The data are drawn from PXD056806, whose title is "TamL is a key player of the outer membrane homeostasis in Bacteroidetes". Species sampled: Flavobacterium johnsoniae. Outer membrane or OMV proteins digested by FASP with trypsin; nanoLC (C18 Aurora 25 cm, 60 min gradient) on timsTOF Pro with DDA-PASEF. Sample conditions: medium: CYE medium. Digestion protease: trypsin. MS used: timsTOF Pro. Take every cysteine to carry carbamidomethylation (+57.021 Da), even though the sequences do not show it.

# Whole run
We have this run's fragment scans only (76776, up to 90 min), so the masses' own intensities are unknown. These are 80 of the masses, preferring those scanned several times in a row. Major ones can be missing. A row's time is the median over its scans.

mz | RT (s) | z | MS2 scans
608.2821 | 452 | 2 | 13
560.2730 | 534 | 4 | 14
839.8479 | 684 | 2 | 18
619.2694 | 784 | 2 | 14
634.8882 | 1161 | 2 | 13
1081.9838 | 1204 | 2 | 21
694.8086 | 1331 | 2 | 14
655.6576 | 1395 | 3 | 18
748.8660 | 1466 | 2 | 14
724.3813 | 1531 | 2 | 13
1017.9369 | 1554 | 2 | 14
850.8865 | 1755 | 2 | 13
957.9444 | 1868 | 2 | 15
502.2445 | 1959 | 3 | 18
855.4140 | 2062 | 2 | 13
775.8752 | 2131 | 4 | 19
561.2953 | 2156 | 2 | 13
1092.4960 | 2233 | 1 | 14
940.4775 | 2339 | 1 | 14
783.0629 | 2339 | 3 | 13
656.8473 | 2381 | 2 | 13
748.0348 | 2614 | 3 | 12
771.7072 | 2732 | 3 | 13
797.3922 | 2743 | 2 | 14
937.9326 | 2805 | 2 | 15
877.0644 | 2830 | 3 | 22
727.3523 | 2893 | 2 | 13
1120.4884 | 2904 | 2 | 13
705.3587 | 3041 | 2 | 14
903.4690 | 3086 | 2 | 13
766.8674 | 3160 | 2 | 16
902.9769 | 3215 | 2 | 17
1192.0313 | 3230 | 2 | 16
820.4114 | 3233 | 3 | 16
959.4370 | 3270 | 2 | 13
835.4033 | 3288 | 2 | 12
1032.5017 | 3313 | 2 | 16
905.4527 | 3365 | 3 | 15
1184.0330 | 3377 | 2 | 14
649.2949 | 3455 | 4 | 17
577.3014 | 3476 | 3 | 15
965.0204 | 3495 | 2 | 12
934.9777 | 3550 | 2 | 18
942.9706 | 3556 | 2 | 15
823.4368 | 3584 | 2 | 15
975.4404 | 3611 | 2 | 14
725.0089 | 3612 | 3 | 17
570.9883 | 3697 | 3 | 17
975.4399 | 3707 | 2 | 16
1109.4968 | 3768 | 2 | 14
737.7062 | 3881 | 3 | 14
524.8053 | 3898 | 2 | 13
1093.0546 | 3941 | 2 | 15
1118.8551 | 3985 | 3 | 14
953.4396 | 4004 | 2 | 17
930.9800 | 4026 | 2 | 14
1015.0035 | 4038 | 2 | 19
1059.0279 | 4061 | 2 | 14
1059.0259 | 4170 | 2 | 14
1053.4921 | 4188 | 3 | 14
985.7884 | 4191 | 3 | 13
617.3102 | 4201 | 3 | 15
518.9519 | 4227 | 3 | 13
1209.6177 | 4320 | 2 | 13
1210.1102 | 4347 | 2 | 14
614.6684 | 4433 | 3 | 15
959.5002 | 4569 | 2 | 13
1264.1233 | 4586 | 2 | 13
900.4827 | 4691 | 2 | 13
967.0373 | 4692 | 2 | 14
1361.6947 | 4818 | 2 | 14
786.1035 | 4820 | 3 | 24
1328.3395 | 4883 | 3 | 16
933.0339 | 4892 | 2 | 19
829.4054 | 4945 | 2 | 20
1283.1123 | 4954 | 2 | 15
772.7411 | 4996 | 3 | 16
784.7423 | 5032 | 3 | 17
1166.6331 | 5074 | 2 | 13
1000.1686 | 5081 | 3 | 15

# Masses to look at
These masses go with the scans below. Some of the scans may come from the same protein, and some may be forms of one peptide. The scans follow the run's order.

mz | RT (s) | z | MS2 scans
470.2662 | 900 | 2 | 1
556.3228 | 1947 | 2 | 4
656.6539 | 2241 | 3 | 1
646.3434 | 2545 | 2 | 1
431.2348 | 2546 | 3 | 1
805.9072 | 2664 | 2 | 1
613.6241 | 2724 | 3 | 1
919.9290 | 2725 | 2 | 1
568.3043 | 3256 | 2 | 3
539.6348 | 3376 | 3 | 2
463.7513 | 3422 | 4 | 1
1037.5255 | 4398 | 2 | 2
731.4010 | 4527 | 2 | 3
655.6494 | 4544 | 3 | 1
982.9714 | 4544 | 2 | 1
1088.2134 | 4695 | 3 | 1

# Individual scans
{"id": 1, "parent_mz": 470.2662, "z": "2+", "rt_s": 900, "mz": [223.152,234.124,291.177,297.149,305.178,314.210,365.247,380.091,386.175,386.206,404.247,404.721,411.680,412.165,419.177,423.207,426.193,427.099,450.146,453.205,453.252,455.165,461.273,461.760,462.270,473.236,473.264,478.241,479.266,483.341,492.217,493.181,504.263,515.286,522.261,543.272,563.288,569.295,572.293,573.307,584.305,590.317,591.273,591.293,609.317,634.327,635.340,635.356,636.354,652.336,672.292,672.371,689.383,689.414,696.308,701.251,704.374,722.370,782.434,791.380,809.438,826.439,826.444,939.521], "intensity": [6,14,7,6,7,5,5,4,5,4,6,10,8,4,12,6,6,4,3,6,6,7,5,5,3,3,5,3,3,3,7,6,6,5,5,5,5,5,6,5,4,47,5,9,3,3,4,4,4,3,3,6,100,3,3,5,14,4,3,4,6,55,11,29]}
Assignments: {"305.178": "y3 +SAK", "404.247": "y4 +V", "461.273": "y5 +G", "590.317": "y6 +E", "689.383": "y7 +V", "826.444": "y8 +H", "479.266": "b4", "635.356": "b6 +GV", "722.370": "b7 +S", "572.293": "y6-H2O", "404.721": "y8-H2O²⁺", "704.374": "b7-H2O", "223.152": "a2", "461.760": "parent-NH3²⁺"}
Proposed sequence: IHVEGVSAK
Reliability: near certain
Lower-ranked matches: n/a

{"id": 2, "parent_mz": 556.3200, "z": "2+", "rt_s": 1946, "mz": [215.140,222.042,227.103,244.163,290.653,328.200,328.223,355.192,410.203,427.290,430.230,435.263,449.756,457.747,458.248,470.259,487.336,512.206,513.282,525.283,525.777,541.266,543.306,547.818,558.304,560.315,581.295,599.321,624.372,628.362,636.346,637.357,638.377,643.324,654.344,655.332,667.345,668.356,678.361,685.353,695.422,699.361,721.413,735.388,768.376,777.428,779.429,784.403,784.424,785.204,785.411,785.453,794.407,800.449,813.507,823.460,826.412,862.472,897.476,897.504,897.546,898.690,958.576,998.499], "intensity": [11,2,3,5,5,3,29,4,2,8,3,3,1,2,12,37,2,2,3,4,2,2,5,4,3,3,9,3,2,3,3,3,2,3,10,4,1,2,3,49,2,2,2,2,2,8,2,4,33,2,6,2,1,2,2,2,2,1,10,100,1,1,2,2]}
Assignments: {"244.163": "y2 +PK", "470.259": "y4 +PE", "685.353": "y6 +SQ", "784.424": "y7 +V", "897.504": "y8 +L", "215.140": "b2 +TI", "328.223": "b3 +L", "427.290": "b4 +V", "355.192": "y3-H2O", "581.295": "y5-NH3", "290.653": "y5-H2O²⁺", "667.345": "y6-H2O", "624.372": "b6-H2O", "721.413": "b7-H2O", "547.818": "parent-NH3²⁺", "227.103": "internal PE"}
Proposed sequence: TILVSQPEPK
Reliability: near certain
Lower-ranked matches: n/a

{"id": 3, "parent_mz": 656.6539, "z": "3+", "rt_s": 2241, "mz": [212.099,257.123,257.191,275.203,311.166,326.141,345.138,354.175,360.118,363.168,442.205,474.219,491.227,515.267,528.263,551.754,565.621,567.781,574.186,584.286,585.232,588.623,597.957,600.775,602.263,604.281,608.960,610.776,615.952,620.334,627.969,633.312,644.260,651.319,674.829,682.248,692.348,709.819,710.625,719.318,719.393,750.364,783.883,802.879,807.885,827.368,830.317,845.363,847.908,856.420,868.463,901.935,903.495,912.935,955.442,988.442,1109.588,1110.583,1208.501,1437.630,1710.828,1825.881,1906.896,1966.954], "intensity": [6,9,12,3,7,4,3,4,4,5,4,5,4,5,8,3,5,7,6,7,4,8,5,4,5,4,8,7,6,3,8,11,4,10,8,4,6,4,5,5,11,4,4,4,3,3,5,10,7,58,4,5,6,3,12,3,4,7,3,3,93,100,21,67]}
Assignments: {"275.203": "y2 +KK", "620.334": "y5 +ETD", "719.393": "y6 +V", "1109.588": "y9 +KDF", "750.364": "y12²⁺ +NFE", "807.885": "y13²⁺ +N[+0.9840]", "856.420": "y14²⁺ +P", "1825.881": "y15 +N", "257.123": "b3 +AAN", "354.175": "b4 +P", "551.754": "b10²⁺", "847.908": "y14-NH3²⁺", "474.219": "internal ETDK"}
Proposed sequence: AANPN[+0.9840]NFEKDFVETDKK
Reliability: likely
Lower-ranked matches: AANPNN[+0.9840]FEKDFVETDKK (long shot)
These differ only in where the modification sits.

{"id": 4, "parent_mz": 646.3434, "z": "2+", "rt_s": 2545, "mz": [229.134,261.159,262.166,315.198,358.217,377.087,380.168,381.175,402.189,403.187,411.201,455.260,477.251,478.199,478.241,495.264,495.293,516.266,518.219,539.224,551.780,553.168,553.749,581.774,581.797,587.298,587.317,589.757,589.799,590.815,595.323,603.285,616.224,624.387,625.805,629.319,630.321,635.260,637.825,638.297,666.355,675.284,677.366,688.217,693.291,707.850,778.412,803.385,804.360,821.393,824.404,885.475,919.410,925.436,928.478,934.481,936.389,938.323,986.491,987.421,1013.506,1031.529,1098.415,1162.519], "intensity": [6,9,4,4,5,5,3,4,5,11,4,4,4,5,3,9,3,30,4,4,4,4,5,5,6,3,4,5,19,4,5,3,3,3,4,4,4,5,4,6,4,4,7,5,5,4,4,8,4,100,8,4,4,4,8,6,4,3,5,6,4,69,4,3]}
Assignments: {"495.264": "y4", "821.393": "y7 +PND", "411.201": "y7²⁺", "934.481": "y8 +I", "1031.529": "y9 +P", "516.266": "y9²⁺", "589.799": "y10²⁺ +F", "261.159": "b2 +IF", "358.217": "b3 +P", "478.241": "y4-NH3", "803.385": "y7-H2O", "804.360": "y7-NH3", "402.189": "y7-H2O²⁺", "1013.506": "y9-H2O", "637.825": "parent-NH3²⁺", "675.284": "internal PNDPNH"}
Proposed sequence: IFPIPNDPNHK
Reliability: near certain
Lower-ranked matches: n/a

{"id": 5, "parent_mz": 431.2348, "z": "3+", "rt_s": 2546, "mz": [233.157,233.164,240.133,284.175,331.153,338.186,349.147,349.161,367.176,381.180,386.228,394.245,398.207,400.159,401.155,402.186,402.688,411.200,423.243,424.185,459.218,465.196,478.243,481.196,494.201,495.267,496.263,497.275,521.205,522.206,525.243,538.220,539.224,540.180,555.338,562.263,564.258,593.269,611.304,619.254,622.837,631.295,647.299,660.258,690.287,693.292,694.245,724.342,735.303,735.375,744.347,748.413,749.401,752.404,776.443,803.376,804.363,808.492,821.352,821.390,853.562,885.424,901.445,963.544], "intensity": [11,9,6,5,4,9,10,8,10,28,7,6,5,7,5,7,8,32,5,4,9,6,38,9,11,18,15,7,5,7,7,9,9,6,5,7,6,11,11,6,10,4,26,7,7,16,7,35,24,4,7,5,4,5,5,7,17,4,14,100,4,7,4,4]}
Same neutral mass as scan 4, in a different charge state and at about the same time. Recurring here: scan 4's y4, y7 and y7²⁺.
Assignments: {"284.175": "y2 +HK", "398.207": "y3 +N", "495.267": "y4 +P", "724.342": "y6 +ND", "821.390": "y7 +P", "411.200": "y7²⁺", "478.243": "y4-NH3", "593.269": "y5-NH3", "803.376": "y7-H2O", "804.363": "y7-NH3", "402.186": "y7-H2O²⁺", "402.688": "y7-NH3²⁺", "233.164": "a2", "349.161": "internal PNH", "424.185": "internal PNDP"}
Proposed sequence: IFPIPNDPNHK
Reliability: very likely
Lower-ranked matches: n/a

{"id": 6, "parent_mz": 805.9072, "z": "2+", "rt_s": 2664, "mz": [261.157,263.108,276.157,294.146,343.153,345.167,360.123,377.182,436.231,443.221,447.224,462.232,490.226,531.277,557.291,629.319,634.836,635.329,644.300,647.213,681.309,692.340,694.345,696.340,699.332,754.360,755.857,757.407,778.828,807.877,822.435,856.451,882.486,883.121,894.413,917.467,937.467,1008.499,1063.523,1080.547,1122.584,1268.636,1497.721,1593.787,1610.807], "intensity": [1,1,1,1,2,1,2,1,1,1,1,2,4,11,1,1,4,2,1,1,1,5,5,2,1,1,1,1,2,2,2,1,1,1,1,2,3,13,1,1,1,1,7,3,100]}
Assignments: {"276.157": "y2 +EK", "531.277": "y5 +PGT", "694.345": "y6 +Y", "822.435": "y7 +K", "937.467": "y8 +D", "1008.499": "y9 +A", "1268.636": "y11 +FI", "634.836": "y11²⁺", "692.340": "y12²⁺ +D", "1497.721": "y13 +N", "490.226": "b4", "917.467": "b8", "1080.547": "b9 +Y", "1063.523": "b9-NH3", "462.232": "a4", "1610.807": "parent", "447.224": "internal DFIA"}
Proposed sequence: LNDFIADKYPGTEK
Reliability: near certain
Lower-ranked matches: n/a

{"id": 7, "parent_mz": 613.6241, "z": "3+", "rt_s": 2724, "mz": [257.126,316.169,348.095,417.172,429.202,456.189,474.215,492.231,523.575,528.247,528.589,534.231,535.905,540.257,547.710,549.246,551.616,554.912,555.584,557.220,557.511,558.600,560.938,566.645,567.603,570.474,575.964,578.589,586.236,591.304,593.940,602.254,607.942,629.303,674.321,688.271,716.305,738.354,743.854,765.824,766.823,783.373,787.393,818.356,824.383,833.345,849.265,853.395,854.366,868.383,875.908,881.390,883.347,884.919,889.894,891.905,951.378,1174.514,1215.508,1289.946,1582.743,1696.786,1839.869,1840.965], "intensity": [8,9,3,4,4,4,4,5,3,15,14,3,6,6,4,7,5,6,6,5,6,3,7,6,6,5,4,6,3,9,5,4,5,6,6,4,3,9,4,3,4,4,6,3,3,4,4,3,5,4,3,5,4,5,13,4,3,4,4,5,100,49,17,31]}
Assignments: {"492.231": "y4", "591.304": "y5 +V", "853.395": "y7 +DF", "629.303": "y10²⁺ +FEK", "1582.743": "y13 +PNN", "1696.786": "y14 +N", "257.126": "b3 +AAN", "674.321": "b12²⁺", "875.908": "y15-NH3²⁺"}
Proposed sequence: AANPNNFEKDFVETDK
Reliability: very likely
Lower-ranked matches: n/a

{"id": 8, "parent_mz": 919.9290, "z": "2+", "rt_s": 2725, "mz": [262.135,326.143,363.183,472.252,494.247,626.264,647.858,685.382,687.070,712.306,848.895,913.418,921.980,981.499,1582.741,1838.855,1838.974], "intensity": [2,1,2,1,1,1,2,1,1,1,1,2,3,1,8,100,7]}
Assignments: {"262.135": "y2 +DK", "363.183": "y3 +T", "981.499": "y8", "1582.741": "y13", "848.895": "y14²⁺ +N", "712.306": "b7-NH3", "1838.855": "parent"}
Proposed sequence: AANPNNFEKDFVETDK
Reliability: very likely
Lower-ranked matches: n/a

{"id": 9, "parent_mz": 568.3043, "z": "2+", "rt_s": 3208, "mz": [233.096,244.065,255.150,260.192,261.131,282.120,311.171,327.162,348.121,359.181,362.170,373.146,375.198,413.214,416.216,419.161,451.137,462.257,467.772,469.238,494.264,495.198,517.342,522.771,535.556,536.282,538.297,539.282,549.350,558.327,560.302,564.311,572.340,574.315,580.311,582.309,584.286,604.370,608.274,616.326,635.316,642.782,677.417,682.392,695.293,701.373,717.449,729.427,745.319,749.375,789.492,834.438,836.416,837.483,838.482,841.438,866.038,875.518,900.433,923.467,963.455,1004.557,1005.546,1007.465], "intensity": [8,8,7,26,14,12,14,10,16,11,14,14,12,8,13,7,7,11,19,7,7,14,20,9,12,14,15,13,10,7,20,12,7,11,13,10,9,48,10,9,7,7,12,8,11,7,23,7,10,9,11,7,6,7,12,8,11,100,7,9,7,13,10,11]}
Assignments: {"260.192": "y2 +LK", "517.342": "y5 +GSI", "604.370": "y6 +S", "717.449": "y7 +L", "875.518": "y9 +SA", "1004.557": "y10 +E", "348.121": "b3 +MES", "419.161": "b4 +A", "494.264": "y10-NH3²⁺", "745.319": "b8-H2O", "233.096": "a2"}
Proposed sequence: MESALSGSILK
Reliability: near certain
Lower-ranked matches: n/a

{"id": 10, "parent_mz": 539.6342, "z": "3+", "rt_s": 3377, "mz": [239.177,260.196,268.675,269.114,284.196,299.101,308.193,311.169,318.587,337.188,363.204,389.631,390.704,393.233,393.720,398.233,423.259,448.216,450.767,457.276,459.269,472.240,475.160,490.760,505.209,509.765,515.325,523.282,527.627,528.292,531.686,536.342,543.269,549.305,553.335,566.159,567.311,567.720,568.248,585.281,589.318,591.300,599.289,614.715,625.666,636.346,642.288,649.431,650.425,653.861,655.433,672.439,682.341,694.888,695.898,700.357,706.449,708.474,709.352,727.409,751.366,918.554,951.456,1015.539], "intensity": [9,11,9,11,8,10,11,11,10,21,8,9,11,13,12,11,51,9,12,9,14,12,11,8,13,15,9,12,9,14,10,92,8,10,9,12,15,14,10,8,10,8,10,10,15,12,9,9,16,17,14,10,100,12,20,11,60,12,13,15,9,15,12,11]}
Assignments: {"260.196": "y2 +LK", "423.259": "y3 +Y", "536.342": "y4 +L", "268.675": "y4²⁺", "649.431": "y5 +I", "706.449": "y6 +G", "459.269": "y8²⁺ +PN", "694.888": "y12²⁺", "700.357": "b6", "450.767": "y8-NH3²⁺", "1015.539": "y9-NH3", "636.346": "y11-H2O²⁺", "567.311": "b5-H2O", "682.341": "b6-H2O", "951.456": "b9-NH3", "284.196": "internal GIL", "472.240": "internal VKED"}
Proposed sequence: EVVKEDPNGILYLK
Reliability: near certain
Lower-ranked matches: n/a

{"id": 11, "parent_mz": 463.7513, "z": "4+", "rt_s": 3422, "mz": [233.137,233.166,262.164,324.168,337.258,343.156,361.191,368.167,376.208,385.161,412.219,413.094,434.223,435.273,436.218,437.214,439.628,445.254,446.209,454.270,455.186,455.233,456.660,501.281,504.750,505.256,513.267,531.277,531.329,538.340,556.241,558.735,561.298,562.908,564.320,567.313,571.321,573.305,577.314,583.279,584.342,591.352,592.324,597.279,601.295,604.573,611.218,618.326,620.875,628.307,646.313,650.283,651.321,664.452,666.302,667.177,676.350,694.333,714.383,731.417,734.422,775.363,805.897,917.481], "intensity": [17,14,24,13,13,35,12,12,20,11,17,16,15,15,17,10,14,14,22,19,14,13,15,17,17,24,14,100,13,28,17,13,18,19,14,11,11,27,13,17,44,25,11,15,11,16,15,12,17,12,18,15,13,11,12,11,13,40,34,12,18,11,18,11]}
Compared with scan 6, this peptide measures about 241.18 Da heavier. Recurring here: scan 6's y5 and y6. Moved by the same mass: scan 6's b4 to 731.417 (b6 here).
Assignments: {"434.223": "y4", "531.277": "y5 +P", "694.333": "y6 +Y", "504.750": "y9²⁺ +ADK", "561.298": "y10²⁺ +I", "805.897": "y14²⁺", "584.342": "b5", "731.417": "b6 +F", "513.267": "y5-H2O", "337.258": "b3-H2O", "567.313": "b5-NH3", "714.383": "b6-NH3", "571.321": "b10-NH3²⁺"}
Proposed sequence: IKLNDFIADKYPGTEK
Reliability: very likely
Lower-ranked matches: n/a

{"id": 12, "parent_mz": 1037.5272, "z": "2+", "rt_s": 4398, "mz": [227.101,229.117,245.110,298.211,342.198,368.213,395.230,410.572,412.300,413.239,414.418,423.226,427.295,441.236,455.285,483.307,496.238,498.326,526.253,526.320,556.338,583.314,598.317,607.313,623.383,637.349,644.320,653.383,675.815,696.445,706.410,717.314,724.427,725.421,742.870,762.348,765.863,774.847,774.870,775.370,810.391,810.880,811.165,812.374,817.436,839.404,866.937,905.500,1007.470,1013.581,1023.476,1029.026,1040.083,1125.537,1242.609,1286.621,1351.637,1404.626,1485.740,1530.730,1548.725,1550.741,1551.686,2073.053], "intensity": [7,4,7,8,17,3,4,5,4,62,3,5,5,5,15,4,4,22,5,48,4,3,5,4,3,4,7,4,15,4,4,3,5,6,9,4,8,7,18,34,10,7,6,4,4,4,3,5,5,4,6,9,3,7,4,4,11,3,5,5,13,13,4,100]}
Assignments: {"607.313": "y5", "839.404": "y7 +MT", "1023.476": "y9 +PS", "675.815": "y12²⁺ +PET", "1548.725": "y14 +PT", "774.870": "y14²⁺", "810.391": "y15²⁺ +A", "866.937": "y16²⁺ +L", "229.117": "b2 +ID", "342.198": "b3 +I", "455.285": "b4 +L", "526.320": "b5 +A", "623.383": "b6 +P", "724.427": "b7 +T", "1530.730": "y14-H2O", "742.870": "y14-CH4SO²⁺", "765.863": "y14-H2O²⁺", "706.410": "b7-H2O", "427.295": "a4", "498.326": "a5", "1029.026": "parent-NH3²⁺", "298.211": "internal ILA", "413.239": "internal DILA", "526.253": "internal PTPET"}
Proposed sequence: IDILAPTPETPSMTM[+15.9949]ALEK
Reliability: very likely
Lower-ranked matches: n/a

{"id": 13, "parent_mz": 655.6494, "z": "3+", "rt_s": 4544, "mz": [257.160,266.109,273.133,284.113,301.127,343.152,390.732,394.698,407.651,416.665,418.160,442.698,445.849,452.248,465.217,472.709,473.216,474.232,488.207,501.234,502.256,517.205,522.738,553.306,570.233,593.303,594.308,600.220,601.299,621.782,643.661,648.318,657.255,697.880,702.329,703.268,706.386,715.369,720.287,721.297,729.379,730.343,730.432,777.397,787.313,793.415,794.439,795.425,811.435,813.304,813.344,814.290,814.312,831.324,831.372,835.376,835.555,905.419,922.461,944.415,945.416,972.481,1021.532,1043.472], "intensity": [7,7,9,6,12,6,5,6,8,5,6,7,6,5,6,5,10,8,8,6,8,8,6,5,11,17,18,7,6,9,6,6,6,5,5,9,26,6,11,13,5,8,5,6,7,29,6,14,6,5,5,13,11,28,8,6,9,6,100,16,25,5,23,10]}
Assignments: {"593.303": "y5", "706.386": "y6 +I", "793.415": "y7 +S", "922.461": "y8 +E", "1021.532": "y9 +V", "301.127": "b2 +NW", "517.205": "b4 +DT", "703.268": "b6 +AD", "831.324": "b7 +Q", "944.415": "b8 +L", "1043.472": "b9 +V", "257.160": "y2-H2O", "502.256": "y9-H2O²⁺", "570.233": "b5-H2O", "813.304": "b7-H2O", "814.290": "b7-NH3", "273.133": "a2"}
Proposed sequence: NWDTADQLVESINGFQK
Reliability: near certain
Lower-ranked matches: n/a

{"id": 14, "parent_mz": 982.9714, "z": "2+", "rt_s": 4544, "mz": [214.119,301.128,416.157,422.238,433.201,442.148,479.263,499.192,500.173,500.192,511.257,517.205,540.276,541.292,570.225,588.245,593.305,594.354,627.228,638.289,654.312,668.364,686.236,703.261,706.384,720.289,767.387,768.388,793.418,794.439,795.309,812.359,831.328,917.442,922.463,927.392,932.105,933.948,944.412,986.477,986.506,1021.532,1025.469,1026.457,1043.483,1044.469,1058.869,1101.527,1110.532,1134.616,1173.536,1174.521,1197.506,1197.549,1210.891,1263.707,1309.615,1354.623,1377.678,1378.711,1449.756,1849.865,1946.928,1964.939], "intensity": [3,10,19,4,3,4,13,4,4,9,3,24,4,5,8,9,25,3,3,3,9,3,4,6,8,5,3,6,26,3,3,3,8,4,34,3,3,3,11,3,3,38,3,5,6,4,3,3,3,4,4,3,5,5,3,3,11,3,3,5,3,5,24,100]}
Same neutral mass as scan 13, in a different charge state and at about the same time. Shared peaks include that scan's b7, b8, b9, y5, y6, y7, y8 and y9.
Assignments: {"422.238": "y3 +FQK", "479.263": "y4 +G", "593.305": "y5 +N", "706.384": "y6 +I", "793.418": "y7 +S", "922.463": "y8 +E", "1021.532": "y9 +V", "1134.616": "y10 +L", "1377.678": "y12 +DQ", "301.128": "b2 +NW", "416.157": "b3 +D", "517.205": "b4 +T", "588.245": "b5 +A", "703.261": "b6 +D", "831.328": "b7 +Q", "944.412": "b8 +L", "1043.483": "b9 +V", "917.442": "y16-NH3²⁺", "499.192": "b4-H2O", "500.173": "b4-NH3", "570.225": "b5-H2O", "686.236": "b6-NH3", "927.392": "b8-NH3", "1025.469": "b9-H2O", "1026.457": "b9-NH3", "1354.623": "b12-H2O", "1964.939": "parent"}
Proposed sequence: NWDTADQLVESINGFQK
Reliability: near certain
Lower-ranked matches: n/a

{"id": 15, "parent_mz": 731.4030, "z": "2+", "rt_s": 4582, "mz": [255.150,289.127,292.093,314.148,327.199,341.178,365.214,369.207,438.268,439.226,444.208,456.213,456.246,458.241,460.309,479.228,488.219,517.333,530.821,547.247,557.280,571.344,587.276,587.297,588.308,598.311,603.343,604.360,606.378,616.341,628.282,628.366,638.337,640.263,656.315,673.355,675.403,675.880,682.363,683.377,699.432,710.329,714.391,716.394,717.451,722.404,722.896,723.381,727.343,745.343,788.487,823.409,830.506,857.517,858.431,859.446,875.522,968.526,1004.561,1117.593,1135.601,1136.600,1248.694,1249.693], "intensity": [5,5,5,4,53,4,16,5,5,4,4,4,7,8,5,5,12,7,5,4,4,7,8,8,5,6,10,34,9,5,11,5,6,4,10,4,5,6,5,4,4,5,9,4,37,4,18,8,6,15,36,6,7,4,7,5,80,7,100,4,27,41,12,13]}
Against scan 9, the neutral mass is about 326.20 Da heavier. Recurring here: that scan's y5, y6, y7, y9 and y10. Shifted by that mass: that scan's b4 to 745.343 (b7 here).
Assignments: {"460.309": "y4", "517.333": "y5 +G", "604.360": "y6 +S", "717.451": "y7 +L", "788.487": "y8 +A", "875.522": "y9 +S", "438.268": "y9²⁺", "1004.561": "y10 +E", "1135.601": "y11 +M", "1248.694": "y12 +L", "327.199": "b3 +VNL", "458.241": "b4 +M", "587.276": "b5 +E", "745.343": "b7 +SA", "858.431": "b8 +L", "699.432": "y7-H2O", "857.517": "y9-H2O", "1117.593": "y11-H2O", "616.341": "y12-NH3²⁺", "673.355": "y13-NH3²⁺", "656.315": "b6-H2O", "727.343": "b7-H2O", "722.404": "parent-H2O²⁺", "722.896": "parent-NH3²⁺", "488.219": "internal NLME", "1249.693": "y12 isotope"}
Proposed sequence: VNLMESALSGSILK
Reliability: near certain
Lower-ranked matches: n/a

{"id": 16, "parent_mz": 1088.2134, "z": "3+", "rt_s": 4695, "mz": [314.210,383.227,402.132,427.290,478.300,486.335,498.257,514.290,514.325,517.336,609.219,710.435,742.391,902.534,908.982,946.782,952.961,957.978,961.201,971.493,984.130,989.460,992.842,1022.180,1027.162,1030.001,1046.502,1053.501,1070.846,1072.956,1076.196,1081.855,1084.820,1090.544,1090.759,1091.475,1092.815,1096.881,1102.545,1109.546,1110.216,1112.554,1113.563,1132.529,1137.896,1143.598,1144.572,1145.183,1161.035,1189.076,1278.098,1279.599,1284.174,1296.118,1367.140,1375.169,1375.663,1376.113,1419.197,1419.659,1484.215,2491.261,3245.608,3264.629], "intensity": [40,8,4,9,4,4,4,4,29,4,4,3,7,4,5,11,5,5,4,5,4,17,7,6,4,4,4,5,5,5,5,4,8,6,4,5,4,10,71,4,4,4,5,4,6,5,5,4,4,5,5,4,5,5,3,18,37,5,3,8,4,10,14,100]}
Assignments: {"498.257": "y4", "1375.169": "y24²⁺", "314.210": "b3 +SLL", "427.290": "b4 +L", "514.325": "b5 +S", "710.435": "b7 +PV", "1046.502": "y18-NH3²⁺", "1161.035": "y20-NH3²⁺", "1375.663": "y24²⁺ isotope"}
Proposed sequence: SLLLSPVTNNDFSIDGKFDQTPFEVTYSK
Reliability: toss-up
Lower-ranked matches: n/a

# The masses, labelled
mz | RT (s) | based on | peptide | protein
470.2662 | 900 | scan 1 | IHVEGVSAK | Uroporphyrinogen-III synthase (A0A1M7EYF5)
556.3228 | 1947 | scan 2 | TILVSQPEPK | Uroporphyrinogen-III synthase (A0A1M7EYF5)
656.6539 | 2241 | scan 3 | AANPN[+0.9840]NFEKDFVETDKK (site uncertain) | Cytochrome c assembly protein (A5FFP0)
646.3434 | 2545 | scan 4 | IFPIPNDPNHK | Cytochrome c assembly protein (A5FFP0)
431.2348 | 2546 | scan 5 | IFPIPNDPNHK | Cytochrome c assembly protein (A5FFP0)
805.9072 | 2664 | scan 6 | LNDFIADKYPGTEK | Cytochrome c assembly protein (A5FFP0)
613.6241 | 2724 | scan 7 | AANPNNFEKDFVETDK | Cytochrome c assembly protein (A5FFP0)
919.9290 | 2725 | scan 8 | AANPNNFEKDFVETDK | Cytochrome c assembly protein (A5FFP0)
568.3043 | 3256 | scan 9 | MESALSGSILK | Cytochrome c assembly protein (A5FFP0)
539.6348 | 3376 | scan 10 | EVVKEDPNGILYLK | Cytochrome c assembly protein (A5FFP0)
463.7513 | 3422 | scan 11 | IKLNDFIADKYPGTEK | Cytochrome c assembly protein (A5FFP0)
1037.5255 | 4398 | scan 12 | IDILAPTPETPSMTM[+15.9949]ALEK | Uroporphyrinogen-III synthase (A0A1M7EYF5)
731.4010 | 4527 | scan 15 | VNLMESALSGSILK | Cytochrome c assembly protein (A5FFP0)
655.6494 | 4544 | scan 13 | NWDTADQLVESINGFQK | Cytochrome c assembly protein (A5FFP0)
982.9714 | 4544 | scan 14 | NWDTADQLVESINGFQK | Cytochrome c assembly protein (A5FFP0)
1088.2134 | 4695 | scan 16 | SLLLSPVTNNDFSIDGKFDQTPFEVTYSK (uncertain) | Cytochrome c assembly protein (A5FFP0), if the peptide is right

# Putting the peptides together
- Scans 1, 2 and 12: 3 peptides of Uroporphyrinogen-III synthase (SAMN05444388_11178, A0A1M7EYF5). These scans cover residues 5-14, 37-45 and 222-240 of its 249 residues.
- Scans 3, 4, 5, 6, 7, 8, 9, 10, 11, 13, 14 and 15: 9 peptides of Cytochrome c assembly protein (Fjoh_2951, A5FFP0). These scans cover residues 178-191, 357-372, 648-689 and 728-744 of its 1074 residues. Scan 16 may belong here too.